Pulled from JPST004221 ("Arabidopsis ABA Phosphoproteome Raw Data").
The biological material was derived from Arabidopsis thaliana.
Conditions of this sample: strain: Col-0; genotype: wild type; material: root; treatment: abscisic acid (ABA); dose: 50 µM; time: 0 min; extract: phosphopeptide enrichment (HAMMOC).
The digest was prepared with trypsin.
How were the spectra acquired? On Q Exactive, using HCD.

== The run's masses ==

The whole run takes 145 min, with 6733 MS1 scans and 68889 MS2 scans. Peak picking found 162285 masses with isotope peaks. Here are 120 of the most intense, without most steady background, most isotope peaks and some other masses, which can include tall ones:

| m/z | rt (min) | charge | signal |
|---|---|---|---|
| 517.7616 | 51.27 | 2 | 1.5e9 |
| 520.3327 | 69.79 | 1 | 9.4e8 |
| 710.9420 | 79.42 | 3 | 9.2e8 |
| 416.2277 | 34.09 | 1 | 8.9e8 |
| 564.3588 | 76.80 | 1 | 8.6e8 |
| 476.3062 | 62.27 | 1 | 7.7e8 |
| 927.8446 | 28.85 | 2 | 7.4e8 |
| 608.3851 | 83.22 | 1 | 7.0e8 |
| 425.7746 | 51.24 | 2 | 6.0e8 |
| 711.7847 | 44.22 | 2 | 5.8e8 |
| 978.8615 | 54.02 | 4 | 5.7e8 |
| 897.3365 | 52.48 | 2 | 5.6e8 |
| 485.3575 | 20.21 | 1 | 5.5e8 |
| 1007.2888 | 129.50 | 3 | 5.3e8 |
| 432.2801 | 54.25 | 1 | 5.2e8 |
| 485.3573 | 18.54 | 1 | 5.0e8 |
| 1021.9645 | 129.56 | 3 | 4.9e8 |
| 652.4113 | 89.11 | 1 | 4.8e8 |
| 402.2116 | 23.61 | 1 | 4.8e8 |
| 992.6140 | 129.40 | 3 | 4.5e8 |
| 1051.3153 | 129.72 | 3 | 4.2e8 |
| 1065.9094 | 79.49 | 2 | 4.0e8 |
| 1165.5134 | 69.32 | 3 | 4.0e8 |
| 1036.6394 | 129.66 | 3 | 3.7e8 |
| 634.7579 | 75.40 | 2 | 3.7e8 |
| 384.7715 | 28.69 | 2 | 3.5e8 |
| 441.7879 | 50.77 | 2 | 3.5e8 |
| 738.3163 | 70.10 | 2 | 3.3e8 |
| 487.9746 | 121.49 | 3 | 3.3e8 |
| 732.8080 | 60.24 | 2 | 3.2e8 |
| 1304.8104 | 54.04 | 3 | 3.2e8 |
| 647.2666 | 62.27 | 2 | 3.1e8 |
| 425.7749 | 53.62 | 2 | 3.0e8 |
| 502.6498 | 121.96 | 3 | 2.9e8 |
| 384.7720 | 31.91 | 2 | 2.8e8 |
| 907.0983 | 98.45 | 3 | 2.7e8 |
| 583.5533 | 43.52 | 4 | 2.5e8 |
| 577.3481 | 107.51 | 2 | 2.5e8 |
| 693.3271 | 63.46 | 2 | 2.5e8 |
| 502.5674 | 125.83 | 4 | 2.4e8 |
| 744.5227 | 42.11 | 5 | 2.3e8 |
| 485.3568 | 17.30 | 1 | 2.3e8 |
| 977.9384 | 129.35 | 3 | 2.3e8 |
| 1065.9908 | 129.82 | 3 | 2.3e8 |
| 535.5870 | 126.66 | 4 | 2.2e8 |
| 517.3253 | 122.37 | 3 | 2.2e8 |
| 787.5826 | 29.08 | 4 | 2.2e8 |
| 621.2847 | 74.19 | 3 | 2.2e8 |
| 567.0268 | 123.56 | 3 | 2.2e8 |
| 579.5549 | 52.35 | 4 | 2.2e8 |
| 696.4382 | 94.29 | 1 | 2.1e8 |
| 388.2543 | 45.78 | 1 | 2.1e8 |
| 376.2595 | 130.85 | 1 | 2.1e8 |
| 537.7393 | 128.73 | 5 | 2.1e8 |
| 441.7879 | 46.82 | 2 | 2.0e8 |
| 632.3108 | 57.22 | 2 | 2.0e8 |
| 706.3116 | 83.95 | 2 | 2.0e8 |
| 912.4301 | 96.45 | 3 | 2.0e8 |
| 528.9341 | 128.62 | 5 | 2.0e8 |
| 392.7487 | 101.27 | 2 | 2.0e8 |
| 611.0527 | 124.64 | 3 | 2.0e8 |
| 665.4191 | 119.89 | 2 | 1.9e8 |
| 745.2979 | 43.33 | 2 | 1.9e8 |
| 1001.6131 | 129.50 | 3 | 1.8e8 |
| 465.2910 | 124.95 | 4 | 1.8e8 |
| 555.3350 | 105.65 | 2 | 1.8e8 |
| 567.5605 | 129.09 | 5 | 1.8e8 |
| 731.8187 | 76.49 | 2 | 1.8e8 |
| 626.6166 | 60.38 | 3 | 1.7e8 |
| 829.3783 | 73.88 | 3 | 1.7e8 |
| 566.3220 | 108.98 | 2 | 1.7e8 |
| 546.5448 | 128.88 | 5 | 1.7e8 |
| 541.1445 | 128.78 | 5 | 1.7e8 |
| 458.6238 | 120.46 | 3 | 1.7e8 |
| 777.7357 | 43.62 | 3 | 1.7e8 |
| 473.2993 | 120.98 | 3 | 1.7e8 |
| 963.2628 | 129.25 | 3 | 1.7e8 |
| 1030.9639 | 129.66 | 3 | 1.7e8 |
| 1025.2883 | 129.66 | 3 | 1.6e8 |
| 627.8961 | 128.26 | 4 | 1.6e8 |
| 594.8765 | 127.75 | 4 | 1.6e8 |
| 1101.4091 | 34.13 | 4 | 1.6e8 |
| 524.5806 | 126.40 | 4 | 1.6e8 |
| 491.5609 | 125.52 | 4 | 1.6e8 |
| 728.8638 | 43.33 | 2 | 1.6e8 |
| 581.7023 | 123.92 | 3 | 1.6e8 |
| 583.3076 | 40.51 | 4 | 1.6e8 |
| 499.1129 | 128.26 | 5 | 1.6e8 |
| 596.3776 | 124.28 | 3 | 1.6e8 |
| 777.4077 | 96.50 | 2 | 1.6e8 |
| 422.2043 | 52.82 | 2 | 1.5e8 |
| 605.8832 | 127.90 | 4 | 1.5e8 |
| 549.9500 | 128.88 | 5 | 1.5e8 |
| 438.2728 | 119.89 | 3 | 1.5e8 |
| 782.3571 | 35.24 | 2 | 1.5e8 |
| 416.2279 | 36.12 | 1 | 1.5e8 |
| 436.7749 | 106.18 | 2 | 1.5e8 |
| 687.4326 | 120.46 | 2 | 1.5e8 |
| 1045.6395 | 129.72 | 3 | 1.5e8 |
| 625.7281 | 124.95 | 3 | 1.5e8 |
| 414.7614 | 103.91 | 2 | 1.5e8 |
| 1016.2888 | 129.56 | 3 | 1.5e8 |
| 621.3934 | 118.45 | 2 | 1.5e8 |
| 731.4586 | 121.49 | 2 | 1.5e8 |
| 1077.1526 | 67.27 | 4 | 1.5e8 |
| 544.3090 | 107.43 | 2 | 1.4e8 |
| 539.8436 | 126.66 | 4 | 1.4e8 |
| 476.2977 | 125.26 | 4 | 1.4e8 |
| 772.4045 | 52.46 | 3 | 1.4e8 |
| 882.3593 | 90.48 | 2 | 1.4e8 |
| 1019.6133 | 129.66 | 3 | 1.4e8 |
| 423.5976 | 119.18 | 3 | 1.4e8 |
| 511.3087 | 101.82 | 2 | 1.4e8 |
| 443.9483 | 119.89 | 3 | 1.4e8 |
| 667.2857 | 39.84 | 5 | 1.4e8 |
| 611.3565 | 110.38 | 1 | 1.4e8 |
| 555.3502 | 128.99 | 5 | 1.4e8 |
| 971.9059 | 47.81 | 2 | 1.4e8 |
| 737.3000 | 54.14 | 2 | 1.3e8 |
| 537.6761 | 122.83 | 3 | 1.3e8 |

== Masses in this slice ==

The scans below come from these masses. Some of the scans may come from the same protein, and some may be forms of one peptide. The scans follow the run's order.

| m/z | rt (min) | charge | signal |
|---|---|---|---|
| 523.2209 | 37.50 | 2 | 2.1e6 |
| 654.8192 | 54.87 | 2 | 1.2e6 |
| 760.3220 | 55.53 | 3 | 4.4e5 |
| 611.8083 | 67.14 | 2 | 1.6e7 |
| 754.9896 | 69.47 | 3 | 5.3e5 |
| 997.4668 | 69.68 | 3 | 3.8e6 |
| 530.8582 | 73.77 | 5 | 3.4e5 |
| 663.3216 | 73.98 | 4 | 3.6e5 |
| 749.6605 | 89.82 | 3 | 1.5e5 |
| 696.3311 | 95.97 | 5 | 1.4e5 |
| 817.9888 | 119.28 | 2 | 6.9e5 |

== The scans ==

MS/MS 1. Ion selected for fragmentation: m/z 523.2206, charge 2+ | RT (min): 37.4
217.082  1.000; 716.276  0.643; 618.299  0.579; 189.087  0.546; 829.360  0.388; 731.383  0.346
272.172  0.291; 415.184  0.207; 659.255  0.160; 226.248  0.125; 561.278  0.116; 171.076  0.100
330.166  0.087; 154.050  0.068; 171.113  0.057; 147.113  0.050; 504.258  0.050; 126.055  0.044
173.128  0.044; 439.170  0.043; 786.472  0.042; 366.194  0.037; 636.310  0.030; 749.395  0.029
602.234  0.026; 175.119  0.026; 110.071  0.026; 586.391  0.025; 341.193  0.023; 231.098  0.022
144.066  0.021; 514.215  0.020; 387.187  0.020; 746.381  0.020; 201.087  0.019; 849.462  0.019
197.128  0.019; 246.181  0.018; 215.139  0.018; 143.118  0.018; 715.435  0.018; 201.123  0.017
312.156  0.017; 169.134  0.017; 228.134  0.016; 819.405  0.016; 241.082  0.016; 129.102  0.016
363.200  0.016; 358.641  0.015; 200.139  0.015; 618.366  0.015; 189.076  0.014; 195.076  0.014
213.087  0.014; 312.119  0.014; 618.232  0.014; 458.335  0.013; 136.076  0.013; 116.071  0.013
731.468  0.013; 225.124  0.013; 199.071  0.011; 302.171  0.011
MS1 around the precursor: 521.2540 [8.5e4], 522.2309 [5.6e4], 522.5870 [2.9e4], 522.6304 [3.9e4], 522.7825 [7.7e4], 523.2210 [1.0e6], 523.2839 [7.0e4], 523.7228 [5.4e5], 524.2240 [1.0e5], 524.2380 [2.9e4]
Labelled peaks: b2 = 217.082 | y6 = 716.276 | y6-98 = 618.299 | a2 = 189.087 | y7 = 829.360 | y7-98 = 731.383 | y2 = 272.172 | y7(2+) = 415.184 | y5 = 659.255 | y5-98 = 561.278 | b3 = 330.166 | internal LG = 171.113 | y4-98 = 504.258 | y3 = 439.170 | y7-98(2+) = 366.194 | y4 = 602.234 | y1 = 175.119 | y3-98 = 341.193 | p-18(2+) = 514.215 | b4 = 387.187 | internal LG-28 = 143.118 | b3-18 = 312.156 | internal LGG = 228.134 | y6(2+) = 358.641 | Imm-Y = 136.076 | b2-18 = 199.071 | a3 = 302.171
Top hit: SELGGYS[Phospho]PR
Confidence in the match: 0.99

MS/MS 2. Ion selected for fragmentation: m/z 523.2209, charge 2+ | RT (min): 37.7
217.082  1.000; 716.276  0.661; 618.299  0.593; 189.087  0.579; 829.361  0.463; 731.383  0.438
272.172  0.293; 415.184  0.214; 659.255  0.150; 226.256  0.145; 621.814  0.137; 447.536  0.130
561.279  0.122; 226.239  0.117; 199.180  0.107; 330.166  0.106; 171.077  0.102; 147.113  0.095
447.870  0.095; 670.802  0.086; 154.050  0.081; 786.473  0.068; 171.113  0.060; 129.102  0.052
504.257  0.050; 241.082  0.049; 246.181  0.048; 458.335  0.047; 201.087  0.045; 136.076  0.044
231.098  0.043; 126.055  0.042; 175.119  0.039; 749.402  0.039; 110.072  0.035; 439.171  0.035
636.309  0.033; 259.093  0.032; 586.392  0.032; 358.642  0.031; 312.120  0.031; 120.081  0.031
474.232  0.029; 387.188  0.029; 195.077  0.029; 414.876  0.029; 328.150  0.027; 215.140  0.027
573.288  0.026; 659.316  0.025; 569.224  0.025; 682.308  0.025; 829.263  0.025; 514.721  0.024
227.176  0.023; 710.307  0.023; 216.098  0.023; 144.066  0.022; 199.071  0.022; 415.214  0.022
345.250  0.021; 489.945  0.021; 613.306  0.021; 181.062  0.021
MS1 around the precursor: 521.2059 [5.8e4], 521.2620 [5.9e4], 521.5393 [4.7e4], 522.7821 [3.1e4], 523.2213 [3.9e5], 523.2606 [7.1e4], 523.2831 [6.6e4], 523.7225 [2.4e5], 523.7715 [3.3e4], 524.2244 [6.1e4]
Same precursor as scan 1 and at about the same time. Recurring here: that scan's y1, y2, y3, y5, y6, y6(2+), y7 and y7(2+).
Labelled peaks: b2 = 217.082 | y6 = 716.276 | y6-98 = 618.299 | a2 = 189.087 | y7 = 829.361 | y7-98 = 731.383 | y2 = 272.172 | y7(2+) = 415.184 | y5 = 659.255 | y5-98 = 561.279 | b3 = 330.166 | internal LG = 171.113 | y4-98 = 504.257 | Imm-Y = 136.076 | y1 = 175.119 | y3 = 439.171 | y6(2+) = 358.642 | p-98(2+) = 474.232 | b4 = 387.188 | b2-18 = 199.071
Top hit: SELGGYS[Phospho]PR
Confidence in the match: 0.99

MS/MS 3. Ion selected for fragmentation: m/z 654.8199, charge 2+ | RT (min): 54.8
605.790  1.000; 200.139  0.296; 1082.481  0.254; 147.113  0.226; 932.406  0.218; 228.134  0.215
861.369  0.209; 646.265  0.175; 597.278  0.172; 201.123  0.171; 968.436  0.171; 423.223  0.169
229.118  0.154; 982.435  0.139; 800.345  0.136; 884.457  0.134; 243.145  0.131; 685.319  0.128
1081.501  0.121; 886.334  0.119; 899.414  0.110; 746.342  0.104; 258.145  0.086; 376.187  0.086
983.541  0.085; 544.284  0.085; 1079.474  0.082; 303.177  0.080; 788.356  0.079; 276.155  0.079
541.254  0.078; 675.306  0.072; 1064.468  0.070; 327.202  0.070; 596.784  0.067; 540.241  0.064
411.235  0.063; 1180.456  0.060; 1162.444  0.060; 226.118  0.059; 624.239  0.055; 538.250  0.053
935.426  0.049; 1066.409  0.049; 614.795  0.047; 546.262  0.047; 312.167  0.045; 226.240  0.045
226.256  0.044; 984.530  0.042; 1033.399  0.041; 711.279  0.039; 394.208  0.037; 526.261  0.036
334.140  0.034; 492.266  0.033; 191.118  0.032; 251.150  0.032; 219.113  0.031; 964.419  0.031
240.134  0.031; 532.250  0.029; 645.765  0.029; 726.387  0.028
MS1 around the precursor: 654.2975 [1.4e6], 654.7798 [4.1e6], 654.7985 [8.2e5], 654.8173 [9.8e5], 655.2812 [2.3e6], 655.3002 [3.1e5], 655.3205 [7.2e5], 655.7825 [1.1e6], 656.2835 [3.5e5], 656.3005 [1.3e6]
Labelled peaks: a2 = 200.139 | b2 = 228.134 | y9 = 982.435 | y9-98 = 884.457 | y10 = 1081.501 | internal VGT = 258.145 | y5 = 544.284 | y10(2+) = 541.254 | y10-17 = 1064.468 | b3 = 327.202 | y6 = 711.279 | y10-98(2+) = 492.266 | y9-18 = 964.419 | internal VGT-18 = 240.134 | y10-18(2+) = 532.250 | y7-98 = 726.387
Top hit: NIVGTIS[Phospho]PNTGR
Confidence in the match: 0.45
Other contenders: NIVGTLS[Phospho]PNTGR, 0.45
Likely also present: DLFADAEQDQR (2+), giving b2 = 229.118 | y2 = 303.177 | b3 = 376.187 | y4 = 546.262 | y5 = 675.306 | y6 = 746.342 | y7 = 861.369 | y8 = 932.406 | y9 = 1079.474

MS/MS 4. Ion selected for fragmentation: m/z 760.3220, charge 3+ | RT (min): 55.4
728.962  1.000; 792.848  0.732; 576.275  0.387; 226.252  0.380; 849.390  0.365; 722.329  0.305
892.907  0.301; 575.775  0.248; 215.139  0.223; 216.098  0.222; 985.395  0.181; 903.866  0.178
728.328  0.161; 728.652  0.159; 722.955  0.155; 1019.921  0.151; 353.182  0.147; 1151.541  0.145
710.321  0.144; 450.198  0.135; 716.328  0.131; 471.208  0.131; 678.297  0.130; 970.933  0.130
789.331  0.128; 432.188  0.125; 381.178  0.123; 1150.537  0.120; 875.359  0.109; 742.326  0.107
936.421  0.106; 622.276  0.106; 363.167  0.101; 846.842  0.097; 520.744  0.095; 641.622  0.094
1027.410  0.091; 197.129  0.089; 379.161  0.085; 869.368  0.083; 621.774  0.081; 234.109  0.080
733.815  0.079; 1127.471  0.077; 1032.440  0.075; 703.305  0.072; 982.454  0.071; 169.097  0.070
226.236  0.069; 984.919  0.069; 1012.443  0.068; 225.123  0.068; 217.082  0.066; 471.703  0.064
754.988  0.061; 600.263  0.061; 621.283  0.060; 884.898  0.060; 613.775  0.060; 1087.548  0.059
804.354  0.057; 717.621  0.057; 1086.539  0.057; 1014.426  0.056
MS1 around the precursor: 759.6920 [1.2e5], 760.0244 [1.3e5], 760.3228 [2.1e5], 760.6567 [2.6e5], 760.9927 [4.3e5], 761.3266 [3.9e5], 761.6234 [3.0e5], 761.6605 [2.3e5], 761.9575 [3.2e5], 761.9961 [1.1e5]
Labelled peaks: y6 = 722.329 | y10(2+) = 575.775 | b4-98 = 353.182 | y10 iso1 = 1151.541 | y10 = 1150.537 | y7 = 869.368 | y8 = 982.454 | b2-98 = 169.097 | y5 = 621.283 | y10-64 iso1 = 1087.548 | y10-64 = 1086.539
Top hit: VS[Phospho]PSEM[Oxidation]TETAPAIM[Oxidation]TTESER
Confidence in the match: 0.70
Other contenders: VSPSEM[Oxidation]TET[Phospho]APAIM[Oxidation]TTESER, 0.10; VSPS[Phospho]EM[Oxidation]TETAPAIM[Oxidation]TTESER, 0.05

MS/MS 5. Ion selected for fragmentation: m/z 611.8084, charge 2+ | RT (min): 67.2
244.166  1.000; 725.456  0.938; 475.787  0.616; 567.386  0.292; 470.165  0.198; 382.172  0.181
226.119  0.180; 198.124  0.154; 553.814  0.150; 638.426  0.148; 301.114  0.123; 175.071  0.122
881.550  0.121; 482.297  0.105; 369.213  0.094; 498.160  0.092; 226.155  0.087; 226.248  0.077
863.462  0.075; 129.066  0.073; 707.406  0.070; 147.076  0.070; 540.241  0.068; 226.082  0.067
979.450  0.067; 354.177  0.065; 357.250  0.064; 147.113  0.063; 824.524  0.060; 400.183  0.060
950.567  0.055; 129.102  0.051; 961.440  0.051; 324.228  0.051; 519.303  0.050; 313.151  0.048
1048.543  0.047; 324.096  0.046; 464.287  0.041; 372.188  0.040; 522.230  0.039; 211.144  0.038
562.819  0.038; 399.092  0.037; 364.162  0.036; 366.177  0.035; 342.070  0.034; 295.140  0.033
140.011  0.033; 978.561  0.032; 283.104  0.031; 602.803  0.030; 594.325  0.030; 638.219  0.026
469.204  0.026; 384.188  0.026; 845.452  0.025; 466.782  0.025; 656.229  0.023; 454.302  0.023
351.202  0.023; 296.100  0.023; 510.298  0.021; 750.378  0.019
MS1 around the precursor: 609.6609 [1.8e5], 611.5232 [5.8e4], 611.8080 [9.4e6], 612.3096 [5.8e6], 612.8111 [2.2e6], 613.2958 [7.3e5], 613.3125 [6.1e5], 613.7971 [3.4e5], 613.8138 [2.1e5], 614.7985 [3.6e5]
Labelled peaks: y2 = 244.166 | y7 = 725.456 | y10-98(2+) = 475.787 | y5 = 567.386 | a5 = 470.165 | y6 = 638.426 | b4-98 = 301.114 | b2 = 175.071 | y9 = 881.550 | internal SAPL = 369.213 | b5 = 498.160 | y2-18 = 226.155 | a2 = 147.076 | b10 = 979.450 | y3 = 357.250 | y1 = 147.113 | y8 = 824.524 | b5-98 = 400.183 | y10-98 = 950.567 | y1-18 = 129.102 | b10-18 = 961.440 | internal PLI = 324.228 | y11-98(2+) = 519.303 | y10 = 1048.543 | internal S[Phospho]GV = 324.096 | internal PL = 211.144 | p-98(2+) = 562.819 | b4 = 399.092 | b3 = 342.070 | p-18(2+) = 602.803 | b7-18 = 638.219 | b7 = 656.229
Top hit: SSS[Phospho]GVSAPLIPK
Confidence in the match: 0.99

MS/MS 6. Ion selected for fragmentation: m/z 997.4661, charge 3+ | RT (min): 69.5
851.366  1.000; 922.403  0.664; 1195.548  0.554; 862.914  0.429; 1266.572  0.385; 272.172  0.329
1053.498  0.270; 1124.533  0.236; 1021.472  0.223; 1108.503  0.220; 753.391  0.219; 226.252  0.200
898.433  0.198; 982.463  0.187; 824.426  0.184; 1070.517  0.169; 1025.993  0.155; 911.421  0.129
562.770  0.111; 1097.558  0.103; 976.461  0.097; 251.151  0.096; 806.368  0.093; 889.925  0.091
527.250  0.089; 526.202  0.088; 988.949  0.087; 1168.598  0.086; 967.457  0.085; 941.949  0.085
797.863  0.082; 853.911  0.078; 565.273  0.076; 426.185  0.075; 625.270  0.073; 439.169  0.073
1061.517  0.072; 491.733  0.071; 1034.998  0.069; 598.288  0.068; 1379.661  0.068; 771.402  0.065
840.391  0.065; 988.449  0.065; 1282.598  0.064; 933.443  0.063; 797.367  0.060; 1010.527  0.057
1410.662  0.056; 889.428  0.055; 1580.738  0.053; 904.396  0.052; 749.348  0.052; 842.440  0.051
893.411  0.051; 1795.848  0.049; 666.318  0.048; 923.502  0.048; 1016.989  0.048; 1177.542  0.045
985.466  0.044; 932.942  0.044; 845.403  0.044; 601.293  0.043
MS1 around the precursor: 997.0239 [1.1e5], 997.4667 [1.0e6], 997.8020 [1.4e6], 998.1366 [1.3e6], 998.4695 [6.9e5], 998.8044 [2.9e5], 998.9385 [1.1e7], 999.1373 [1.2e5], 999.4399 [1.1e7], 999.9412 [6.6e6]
Labelled peaks: y7 = 851.366 | y8 = 922.403 | b18(2+) = 862.914 | y12 = 1266.572 | y2 = 272.172 | b11 = 1053.498 | b12 = 1124.533 | y9 = 1021.472 | y10 = 1108.503 | y7-98 = 753.391 | b19(2+) = 898.433 | b10 = 982.463 | y8-98 = 824.426 | b23(2+) = 1070.517 | b22-18(2+) = 1025.993 | b9 = 911.421 | b12(2+) = 562.770 | y11-98 = 1097.558 | b21-18(2+) = 976.461 | b2 = 251.151 | b17(2+) = 806.368 | b19-17(2+) = 889.925 | b11(2+) = 527.250 | y4 = 526.202 | y12-98 = 1168.598 | b20(2+) = 941.949 | b17-17(2+) = 797.863 | b18-18(2+) = 853.911 | b5 = 565.273 | y7(2+) = 426.185 | y5 = 625.270 | y3 = 439.169 | b23-18(2+) = 1061.517 | b10(2+) = 491.733 | b22(2+) = 1034.998 | b13(2+) = 598.288 | y13 = 1379.661 | b8 = 840.391 | b14 = 1282.598 | b20-17(2+) = 933.443 | b17-18(2+) = 797.367 | y10-98 = 1010.527 | b15 = 1410.662 | b19-18(2+) = 889.428 | y15 = 1580.738 | y8-18 = 904.396 | b16(2+) = 749.348 | b9-18 = 893.411 | b19 = 1795.848 | b6 = 666.318 | y9-98 = 923.502 | b21(2+) = 985.466 | b20-18(2+) = 932.942
Top hit: IHNAETSSAAAAASQSNLASSVAPEVSS[Phospho]PR
Confidence in the match: 0.95

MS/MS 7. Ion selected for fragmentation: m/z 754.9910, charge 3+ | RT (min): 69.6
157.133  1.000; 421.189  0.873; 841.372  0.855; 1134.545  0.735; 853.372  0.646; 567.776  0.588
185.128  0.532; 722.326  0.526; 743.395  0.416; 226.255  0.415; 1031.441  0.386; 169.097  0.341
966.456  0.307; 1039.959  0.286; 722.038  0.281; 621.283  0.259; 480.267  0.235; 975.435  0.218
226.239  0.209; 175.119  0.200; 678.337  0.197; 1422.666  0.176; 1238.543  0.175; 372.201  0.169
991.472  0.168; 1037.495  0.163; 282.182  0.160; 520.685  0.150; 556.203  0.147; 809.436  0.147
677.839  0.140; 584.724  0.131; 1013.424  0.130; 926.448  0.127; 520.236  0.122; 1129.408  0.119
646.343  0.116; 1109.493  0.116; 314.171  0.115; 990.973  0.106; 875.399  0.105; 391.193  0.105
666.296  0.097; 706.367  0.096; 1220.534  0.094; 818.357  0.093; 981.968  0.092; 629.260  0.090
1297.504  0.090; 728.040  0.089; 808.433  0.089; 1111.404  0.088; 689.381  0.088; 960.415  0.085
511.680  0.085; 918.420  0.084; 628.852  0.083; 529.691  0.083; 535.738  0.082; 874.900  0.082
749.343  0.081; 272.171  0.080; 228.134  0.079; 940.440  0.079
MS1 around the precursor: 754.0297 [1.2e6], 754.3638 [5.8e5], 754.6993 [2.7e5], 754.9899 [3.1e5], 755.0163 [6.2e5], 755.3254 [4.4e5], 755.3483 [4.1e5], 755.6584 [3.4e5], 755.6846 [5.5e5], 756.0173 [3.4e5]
Labelled peaks: y10 = 1134.545 | y7 = 853.372 | y10(2+) = 567.776 | y6 = 722.326 | b10-98 = 1031.441 | b2-98 = 169.097 | y8 = 966.456 | y5 = 621.283 | y1 = 175.119 | y9 = 1037.495 | internal PAI = 282.182 | y4 = 520.236 | b10 = 1129.408 | y3 = 391.193 | y18(3+) = 666.296 | b6-98 = 629.260 | b12 = 1297.504 | b10-18 = 1111.404
Top hit: VS[Phospho]PSEM[Oxidation]TETAPAIMTTESER
Confidence in the match: 0.90
Other contenders: VSPS[Phospho]EM[Oxidation]TETAPAIMTTESER, 0.05

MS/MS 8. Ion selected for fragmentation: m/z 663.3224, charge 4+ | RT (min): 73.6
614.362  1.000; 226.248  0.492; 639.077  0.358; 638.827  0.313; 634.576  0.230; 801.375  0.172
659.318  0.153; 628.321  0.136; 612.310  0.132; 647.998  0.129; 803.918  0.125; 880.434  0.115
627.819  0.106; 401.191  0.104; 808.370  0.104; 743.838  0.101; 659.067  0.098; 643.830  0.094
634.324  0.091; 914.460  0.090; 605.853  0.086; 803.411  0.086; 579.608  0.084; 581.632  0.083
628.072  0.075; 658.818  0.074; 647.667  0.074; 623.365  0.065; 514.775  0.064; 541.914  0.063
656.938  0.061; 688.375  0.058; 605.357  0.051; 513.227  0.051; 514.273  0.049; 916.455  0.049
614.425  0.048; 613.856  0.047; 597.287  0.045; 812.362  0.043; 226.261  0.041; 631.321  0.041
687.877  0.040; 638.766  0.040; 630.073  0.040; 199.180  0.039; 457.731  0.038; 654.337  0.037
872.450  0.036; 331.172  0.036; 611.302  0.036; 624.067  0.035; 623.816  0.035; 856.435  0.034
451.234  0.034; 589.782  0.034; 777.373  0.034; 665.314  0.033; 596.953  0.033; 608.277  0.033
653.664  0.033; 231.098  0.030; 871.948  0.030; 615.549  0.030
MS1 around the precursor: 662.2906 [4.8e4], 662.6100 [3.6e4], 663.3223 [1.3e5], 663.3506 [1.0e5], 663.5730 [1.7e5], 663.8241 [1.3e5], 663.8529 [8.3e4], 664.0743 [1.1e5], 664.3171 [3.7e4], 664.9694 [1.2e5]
Labelled peaks: p-98(4+) iso1 = 639.077 | p-98(4+) = 638.827 | y6 = 801.375 | p-17(4+) iso1 = 659.318 | b6-98 = 612.310 | y17(3+) iso1 = 647.998 | y14(2+) iso1 = 803.918 | y6(2+) = 401.191 | b14(2+) = 743.838 | p-17(4+) = 659.067 | y7 = 914.460 | y14(2+) = 803.411 | b16(3+) = 579.608 | y15(3+) = 581.632 | p-18(4+) = 658.818 | y17(3+) = 647.667 | b15(3+) = 541.914 | y11(2+) iso1 = 688.375 | y8(2+) = 514.273 | b17-18(2+) = 916.455 | b15(2+) = 812.362 | y11(2+) = 687.877 | b12(2+) = 638.766 | y7(2+) = 457.731 | y15(2+) iso1 = 872.450 | b3 = 331.172 | b12-98(2+) = 589.782 | y15(2+) = 871.948
Top hit: SSRPTT[Phospho]PTHGSSPIHLLHNFNNR
Confidence in the match: 0.55
Other contenders: SSRPT[Phospho]TPTHGSSPIHLLHNFNNR, 0.20

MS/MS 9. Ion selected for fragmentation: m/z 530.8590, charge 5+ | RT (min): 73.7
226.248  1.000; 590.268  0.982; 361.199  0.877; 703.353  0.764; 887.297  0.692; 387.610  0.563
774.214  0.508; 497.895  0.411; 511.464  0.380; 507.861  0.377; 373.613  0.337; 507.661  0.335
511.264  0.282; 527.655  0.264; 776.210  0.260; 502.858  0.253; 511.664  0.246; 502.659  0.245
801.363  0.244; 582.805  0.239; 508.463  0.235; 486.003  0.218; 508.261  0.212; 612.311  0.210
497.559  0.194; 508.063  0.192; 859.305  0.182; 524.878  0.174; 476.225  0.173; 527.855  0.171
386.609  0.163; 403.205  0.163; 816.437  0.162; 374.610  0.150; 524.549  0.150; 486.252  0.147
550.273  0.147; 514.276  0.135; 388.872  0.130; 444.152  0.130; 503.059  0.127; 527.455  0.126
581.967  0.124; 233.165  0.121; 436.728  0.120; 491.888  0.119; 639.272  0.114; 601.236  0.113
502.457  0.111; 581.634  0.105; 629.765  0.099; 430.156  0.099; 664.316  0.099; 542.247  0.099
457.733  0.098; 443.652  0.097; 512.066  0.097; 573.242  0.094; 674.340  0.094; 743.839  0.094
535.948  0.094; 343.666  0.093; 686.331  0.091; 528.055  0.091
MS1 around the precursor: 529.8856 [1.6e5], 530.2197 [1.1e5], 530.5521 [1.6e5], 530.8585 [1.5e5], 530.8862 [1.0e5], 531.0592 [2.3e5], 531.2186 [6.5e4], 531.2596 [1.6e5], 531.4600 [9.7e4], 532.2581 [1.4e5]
Labelled peaks: p-98(5+) iso1 = 511.464 | p-98(5+) = 511.264 | p-17(5+) iso1 = 527.655 | p-98(5+) iso2 = 511.664 | y9(2+) = 582.805 | b6-98 = 612.311 | p-17(5+) iso2 = 527.855 | y3 = 403.205 | y4 = 550.273 | y8(2+) = 514.276 | y9(3+) = 388.872 | p-17(5+) = 527.455 | y15(3+) iso1 = 581.967 | y15(3+) = 581.634 | b12-18(2+) = 629.765 | y5 = 664.316 | y7(2+) = 457.733 | b14(2+) = 743.839 | y14(3+) = 535.948 | p-17(5+) iso3 = 528.055
Top hit: S[Phospho]SRPTTPTHGSSPIHLLHNFNNR
Confidence in the match: 0.35
Other contenders: SS[Phospho]RPTTPTHGSSPIHLLHNFNNR, 0.20; SSRPTT[Phospho]PTHGSSPIHLLHNFNNR, 0.15; SSRPT[Phospho]TPTHGSSPIHLLHNFNNR, 0.10

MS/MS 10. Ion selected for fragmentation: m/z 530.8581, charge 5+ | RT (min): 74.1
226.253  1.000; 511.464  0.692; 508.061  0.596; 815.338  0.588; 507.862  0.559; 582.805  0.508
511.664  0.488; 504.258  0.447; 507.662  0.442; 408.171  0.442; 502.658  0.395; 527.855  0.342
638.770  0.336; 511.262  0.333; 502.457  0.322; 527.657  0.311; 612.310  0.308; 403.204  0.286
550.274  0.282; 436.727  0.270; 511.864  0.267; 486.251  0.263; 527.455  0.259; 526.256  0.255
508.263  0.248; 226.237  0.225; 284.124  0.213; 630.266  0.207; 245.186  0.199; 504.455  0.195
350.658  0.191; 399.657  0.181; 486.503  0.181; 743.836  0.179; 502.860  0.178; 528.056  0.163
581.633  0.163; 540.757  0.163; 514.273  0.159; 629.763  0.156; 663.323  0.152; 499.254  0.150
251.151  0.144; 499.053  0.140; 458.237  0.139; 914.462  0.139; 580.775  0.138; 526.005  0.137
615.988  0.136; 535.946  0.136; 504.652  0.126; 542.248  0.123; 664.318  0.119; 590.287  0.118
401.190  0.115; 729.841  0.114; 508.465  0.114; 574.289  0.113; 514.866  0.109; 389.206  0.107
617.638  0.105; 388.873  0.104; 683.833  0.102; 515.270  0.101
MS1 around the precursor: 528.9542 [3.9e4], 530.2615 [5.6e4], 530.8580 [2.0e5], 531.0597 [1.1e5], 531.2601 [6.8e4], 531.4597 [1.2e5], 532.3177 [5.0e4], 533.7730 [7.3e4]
Labelled peaks: p-98(5+) iso1 = 511.464 | y9(2+) = 582.805 | p-98(5+) iso2 = 511.664 | p-17(5+) iso2 = 527.855 | b12(2+) = 638.770 | p-98(5+) = 511.262 | p-17(5+) iso1 = 527.657 | b6-98 = 612.310 | y3 = 403.204 | y4 = 550.274 | p-98(5+) iso3 = 511.864 | p-17(5+) = 527.455 | b12-18(2+) iso1 = 630.266 | b14(2+) = 743.836 | p-17(5+) iso3 = 528.056 | y15(3+) = 581.633 | y8(2+) = 514.273 | b12-18(2+) = 629.763 | p(4+) = 663.323 | y7 = 914.462 | y14(3+) = 535.946 | y5 = 664.318 | y6(2+) = 401.190 | y9-17(2+) = 574.289 | y9(3+) iso1 = 389.206 | y9(3+) = 388.873
Top hit: S[Phospho]SRPTTPTHGSSPIHLLHNFNNR
Confidence in the match: 0.30
Other contenders: SS[Phospho]RPTTPTHGSSPIHLLHNFNNR, 0.25; SSRPTT[Phospho]PTHGSSPIHLLHNFNNR, 0.20; SSRPT[Phospho]TPTHGSSPIHLLHNFNNR, 0.15

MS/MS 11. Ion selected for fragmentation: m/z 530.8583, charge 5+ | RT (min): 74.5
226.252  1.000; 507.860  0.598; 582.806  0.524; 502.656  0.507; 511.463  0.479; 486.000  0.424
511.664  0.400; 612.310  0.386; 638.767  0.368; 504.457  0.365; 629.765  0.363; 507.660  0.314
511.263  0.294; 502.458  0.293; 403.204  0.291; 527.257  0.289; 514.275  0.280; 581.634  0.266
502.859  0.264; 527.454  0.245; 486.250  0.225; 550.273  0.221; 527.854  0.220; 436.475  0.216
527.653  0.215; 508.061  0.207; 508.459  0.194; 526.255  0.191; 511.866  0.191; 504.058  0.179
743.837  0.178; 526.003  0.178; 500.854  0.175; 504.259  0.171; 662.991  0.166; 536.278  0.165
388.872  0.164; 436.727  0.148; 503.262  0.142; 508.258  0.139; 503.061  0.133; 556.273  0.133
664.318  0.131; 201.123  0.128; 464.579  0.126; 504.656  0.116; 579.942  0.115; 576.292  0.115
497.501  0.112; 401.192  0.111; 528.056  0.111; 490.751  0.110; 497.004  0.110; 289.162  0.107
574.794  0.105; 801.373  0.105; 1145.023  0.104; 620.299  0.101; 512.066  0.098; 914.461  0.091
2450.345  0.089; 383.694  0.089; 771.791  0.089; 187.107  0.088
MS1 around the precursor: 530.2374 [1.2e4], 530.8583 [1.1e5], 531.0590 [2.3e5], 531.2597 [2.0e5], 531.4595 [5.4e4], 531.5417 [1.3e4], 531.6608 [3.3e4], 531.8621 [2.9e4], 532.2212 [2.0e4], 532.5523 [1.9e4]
Labelled peaks: y9(2+) = 582.806 | p-98(5+) iso1 = 511.463 | p-98(5+) iso2 = 511.664 | b6-98 = 612.310 | b12(2+) = 638.767 | b12-18(2+) = 629.765 | p-98(5+) = 511.263 | y3 = 403.204 | p-18(5+) = 527.257 | y8(2+) = 514.275 | y15(3+) = 581.634 | p-17(5+) = 527.454 | y4 = 550.273 | p-17(5+) iso2 = 527.854 | p-17(5+) iso1 = 527.653 | p-98(5+) iso3 = 511.866 | b14(2+) = 743.837 | b18(3+) = 662.991 | y9(3+) = 388.872 | y5 = 664.318 | y6(2+) = 401.192 | p-17(5+) iso3 = 528.056 | y2 = 289.162 | y6 = 801.373 | y7 = 914.461
Top hit: S[Phospho]SRPTTPTHGSSPIHLLHNFNNR
Confidence in the match: 0.30
Other contenders: SS[Phospho]RPTTPTHGSSPIHLLHNFNNR, 0.25; SSRPTT[Phospho]PTHGSSPIHLLHNFNNR, 0.20; SSRPT[Phospho]TPTHGSSPIHLLHNFNNR, 0.15

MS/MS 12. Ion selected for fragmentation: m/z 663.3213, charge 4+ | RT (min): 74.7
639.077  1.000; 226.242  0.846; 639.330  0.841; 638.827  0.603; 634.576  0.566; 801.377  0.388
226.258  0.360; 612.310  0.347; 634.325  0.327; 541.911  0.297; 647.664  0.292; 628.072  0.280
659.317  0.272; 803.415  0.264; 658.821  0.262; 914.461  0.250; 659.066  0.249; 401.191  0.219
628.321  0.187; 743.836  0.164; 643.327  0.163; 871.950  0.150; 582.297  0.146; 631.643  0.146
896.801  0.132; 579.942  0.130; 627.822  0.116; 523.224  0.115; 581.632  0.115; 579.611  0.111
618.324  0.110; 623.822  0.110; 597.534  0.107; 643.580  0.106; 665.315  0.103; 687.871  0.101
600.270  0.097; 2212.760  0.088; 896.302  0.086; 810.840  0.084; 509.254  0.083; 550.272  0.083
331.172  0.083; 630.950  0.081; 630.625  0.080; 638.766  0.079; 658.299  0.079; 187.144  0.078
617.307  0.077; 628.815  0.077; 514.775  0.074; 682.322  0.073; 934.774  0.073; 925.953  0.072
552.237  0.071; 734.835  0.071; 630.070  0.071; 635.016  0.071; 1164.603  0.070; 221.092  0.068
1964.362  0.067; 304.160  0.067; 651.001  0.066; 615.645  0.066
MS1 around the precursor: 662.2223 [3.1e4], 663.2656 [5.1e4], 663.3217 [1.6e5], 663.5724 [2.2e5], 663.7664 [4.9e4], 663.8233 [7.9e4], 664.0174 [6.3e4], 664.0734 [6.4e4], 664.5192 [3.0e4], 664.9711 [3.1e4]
Labelled peaks: p-98(4+) iso1 = 639.077 | p-98(4+) iso2 = 639.330 | p-98(4+) = 638.827 | y6 = 801.377 | b6-98 = 612.310 | b15(3+) = 541.911 | y17(3+) = 647.664 | p-17(4+) iso1 = 659.317 | y14(2+) = 803.415 | p-18(4+) = 658.821 | y7 = 914.461 | p-17(4+) = 659.066 | y6(2+) = 401.191 | b14(2+) = 743.836 | y15(2+) = 871.950 | b16(3+) iso1 = 579.942 | b9(2+) = 523.224 | y15(3+) = 581.632 | b16(3+) = 579.611 | y11(2+) = 687.871 | y4 = 550.272 | b3 = 331.172 | b12(2+) = 638.766 | b17(3+) = 617.307 | b14-18(2+) = 734.835 | y9 = 1164.603
Top hit: SSRPTT[Phospho]PTHGSSPIHLLHNFNNR
Confidence in the match: 0.55
Other contenders: SSRPT[Phospho]TPTHGSSPIHLLHNFNNR, 0.25

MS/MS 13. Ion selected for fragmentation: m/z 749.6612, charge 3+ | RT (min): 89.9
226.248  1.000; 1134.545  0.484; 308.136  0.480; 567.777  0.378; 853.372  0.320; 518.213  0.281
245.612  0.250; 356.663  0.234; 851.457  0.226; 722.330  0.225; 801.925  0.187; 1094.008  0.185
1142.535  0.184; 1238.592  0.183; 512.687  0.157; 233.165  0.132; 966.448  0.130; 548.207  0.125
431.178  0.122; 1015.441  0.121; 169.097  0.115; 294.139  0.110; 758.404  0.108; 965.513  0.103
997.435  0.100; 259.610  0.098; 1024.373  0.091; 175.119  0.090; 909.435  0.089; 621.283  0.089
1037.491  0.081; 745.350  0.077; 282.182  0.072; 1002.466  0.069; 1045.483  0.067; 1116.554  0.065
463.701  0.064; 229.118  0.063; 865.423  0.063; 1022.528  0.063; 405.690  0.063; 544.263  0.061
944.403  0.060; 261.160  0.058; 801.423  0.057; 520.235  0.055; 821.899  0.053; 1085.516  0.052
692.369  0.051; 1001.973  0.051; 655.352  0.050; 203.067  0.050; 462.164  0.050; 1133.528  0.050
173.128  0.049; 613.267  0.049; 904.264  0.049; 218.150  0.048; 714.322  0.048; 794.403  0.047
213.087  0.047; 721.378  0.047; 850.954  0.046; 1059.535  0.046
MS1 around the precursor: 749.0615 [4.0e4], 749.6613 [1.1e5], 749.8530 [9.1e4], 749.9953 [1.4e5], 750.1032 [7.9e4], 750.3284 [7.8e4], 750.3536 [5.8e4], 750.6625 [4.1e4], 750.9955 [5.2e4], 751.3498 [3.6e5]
Compared with scan 7, this peptide measures about 15.99 Da lighter. The peaks in common include that scan's y4, y5, y6, y7, y8, y9, y10 and y10(2+).
Labelled peaks: y10 = 1134.545 | y10(2+) = 567.777 | y7 = 853.372 | y6 = 722.330 | y8 = 966.448 | b10-98 = 1015.441 | b2-98 = 169.097 | b9-18 = 1024.373 | y1 = 175.119 | y5 = 621.283 | y9 = 1037.491 | internal PAI = 282.182 | b9-98 = 944.403 | y4 = 520.235 | b6-98 = 613.267
Top hit: VS[Phospho]PSEMTETAPAIMTTESER
Confidence in the match: 0.85
Other contenders: VSPS[Phospho]EMTETAPAIMTTESER, 0.10

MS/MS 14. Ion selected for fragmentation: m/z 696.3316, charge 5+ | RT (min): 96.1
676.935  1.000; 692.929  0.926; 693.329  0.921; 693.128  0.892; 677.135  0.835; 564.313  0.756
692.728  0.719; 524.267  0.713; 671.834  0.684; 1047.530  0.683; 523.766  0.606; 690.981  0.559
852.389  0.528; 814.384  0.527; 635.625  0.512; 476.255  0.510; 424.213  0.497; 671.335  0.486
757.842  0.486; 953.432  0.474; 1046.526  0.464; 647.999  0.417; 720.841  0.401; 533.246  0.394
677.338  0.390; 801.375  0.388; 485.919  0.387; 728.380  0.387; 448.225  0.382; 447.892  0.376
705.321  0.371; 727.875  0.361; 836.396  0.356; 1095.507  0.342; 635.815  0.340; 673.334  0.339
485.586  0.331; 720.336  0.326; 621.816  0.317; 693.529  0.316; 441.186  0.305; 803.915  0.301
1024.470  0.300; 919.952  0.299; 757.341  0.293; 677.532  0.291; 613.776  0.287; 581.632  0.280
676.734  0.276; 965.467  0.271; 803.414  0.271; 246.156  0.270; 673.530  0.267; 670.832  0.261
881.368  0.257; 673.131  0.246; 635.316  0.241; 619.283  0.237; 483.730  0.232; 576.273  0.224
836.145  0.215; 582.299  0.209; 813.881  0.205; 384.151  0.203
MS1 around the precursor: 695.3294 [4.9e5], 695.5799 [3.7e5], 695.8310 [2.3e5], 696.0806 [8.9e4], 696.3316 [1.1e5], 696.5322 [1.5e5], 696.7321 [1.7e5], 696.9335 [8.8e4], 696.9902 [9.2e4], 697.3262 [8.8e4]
Labelled peaks: p-98(5+) iso1 = 676.935 | p-17(5+) = 692.929 | p-17(5+) iso2 = 693.329 | p-17(5+) iso1 = 693.128 | p-98(5+) iso2 = 677.135 | p-18(5+) = 692.728 | b14-98(2+) iso1 = 720.841 | y4-17 = 533.246 | p-98(5+) iso3 = 677.338 | y6 = 801.375 | b14-98(2+) = 720.336 | p-17(5+) iso3 = 693.529 | y14(2+) iso1 = 803.915 | y15(3+) = 581.632 | p-98(5+) = 676.734 | y14(2+) = 803.414 | b12-98(2+) = 619.283
Top hit: HSGSNT[Phospho]PFSSRPTTPTHGSSPIHLLHNFNNR
Confidence in the match: 0.20
Other contenders: HS[Phospho]GSNTPFSSRPTTPTHGSSPIHLLHNFNNR, 0.20; HSGS[Phospho]NTPFSSRPTTPTHGSSPIHLLHNFNNR, 0.10

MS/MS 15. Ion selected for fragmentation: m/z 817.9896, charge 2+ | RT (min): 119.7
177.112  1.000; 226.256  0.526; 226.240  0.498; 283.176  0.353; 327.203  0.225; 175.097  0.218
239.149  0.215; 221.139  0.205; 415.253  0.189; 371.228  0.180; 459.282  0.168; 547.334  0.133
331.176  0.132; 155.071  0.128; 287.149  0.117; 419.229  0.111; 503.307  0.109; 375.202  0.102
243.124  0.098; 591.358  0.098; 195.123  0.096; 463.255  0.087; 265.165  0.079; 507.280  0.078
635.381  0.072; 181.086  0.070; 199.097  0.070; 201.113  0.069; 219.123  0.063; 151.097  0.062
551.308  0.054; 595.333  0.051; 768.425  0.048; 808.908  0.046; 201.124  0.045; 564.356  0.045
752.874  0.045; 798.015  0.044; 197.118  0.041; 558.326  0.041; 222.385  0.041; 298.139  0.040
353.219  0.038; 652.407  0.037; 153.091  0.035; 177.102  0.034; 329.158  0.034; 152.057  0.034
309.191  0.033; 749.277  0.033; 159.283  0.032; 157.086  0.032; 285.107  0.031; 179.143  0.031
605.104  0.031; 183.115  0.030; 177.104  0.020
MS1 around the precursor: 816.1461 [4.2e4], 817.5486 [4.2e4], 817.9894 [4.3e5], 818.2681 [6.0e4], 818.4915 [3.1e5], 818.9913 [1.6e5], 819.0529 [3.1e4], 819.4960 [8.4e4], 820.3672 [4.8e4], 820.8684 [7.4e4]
Labelled peaks: -
Top hit: unassigned

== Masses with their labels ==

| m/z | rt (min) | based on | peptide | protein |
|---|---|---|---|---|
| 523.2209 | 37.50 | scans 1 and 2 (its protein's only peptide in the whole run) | SELGGYS[Phospho]PR | hypothetical protein (A0A7G2ED07) (rests on one peptide) |
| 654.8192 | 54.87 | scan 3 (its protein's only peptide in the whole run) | NIVGTIS[Phospho]PNTGR (I or L uncertain) | RBL20 (rests on one peptide) |
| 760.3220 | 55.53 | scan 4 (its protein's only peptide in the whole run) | VS[Phospho]PSEM[Oxidation]TETAPAIM[Oxidation]TTESER (site uncertain) | carnosine N-methyltransferase (A0A7G2EGS3) (rests on one peptide) |
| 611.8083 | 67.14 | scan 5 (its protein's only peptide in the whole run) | SSS[Phospho]GVSAPLIPK | COPT5 (rests on one peptide) |
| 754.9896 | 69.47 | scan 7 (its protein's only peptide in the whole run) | VS[Phospho]PSEM[Oxidation]TETAPAIMTTESER (site uncertain) | carnosine N-methyltransferase (A0A7G2EGS3) (rests on one peptide) |
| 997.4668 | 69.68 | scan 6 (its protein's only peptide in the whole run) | IHNAETSSAAAAASQSNLASSVAPEVSS[Phospho]PR | PEX22 (rests on one peptide) |
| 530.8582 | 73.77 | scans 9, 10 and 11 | S[Phospho]SRPTTPTHGSSPIHLLHNFNNR (only a guess) | MLO2, if the peptide is right |
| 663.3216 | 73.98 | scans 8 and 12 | SSRPTT[Phospho]PTHGSSPIHLLHNFNNR (uncertain) | MLO2, if the peptide is right |
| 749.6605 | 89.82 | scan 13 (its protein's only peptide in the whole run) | VS[Phospho]PSEMTETAPAIMTTESER (site uncertain) | carnosine N-methyltransferase (A0A7G2EGS3) (rests on one peptide) |
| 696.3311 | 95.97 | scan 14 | HSGSNT[Phospho]PFSSRPTTPTHGSSPIHLLHNFNNR (only a guess) | MLO2, if the peptide is right |
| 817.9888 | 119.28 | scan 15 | unassigned | - |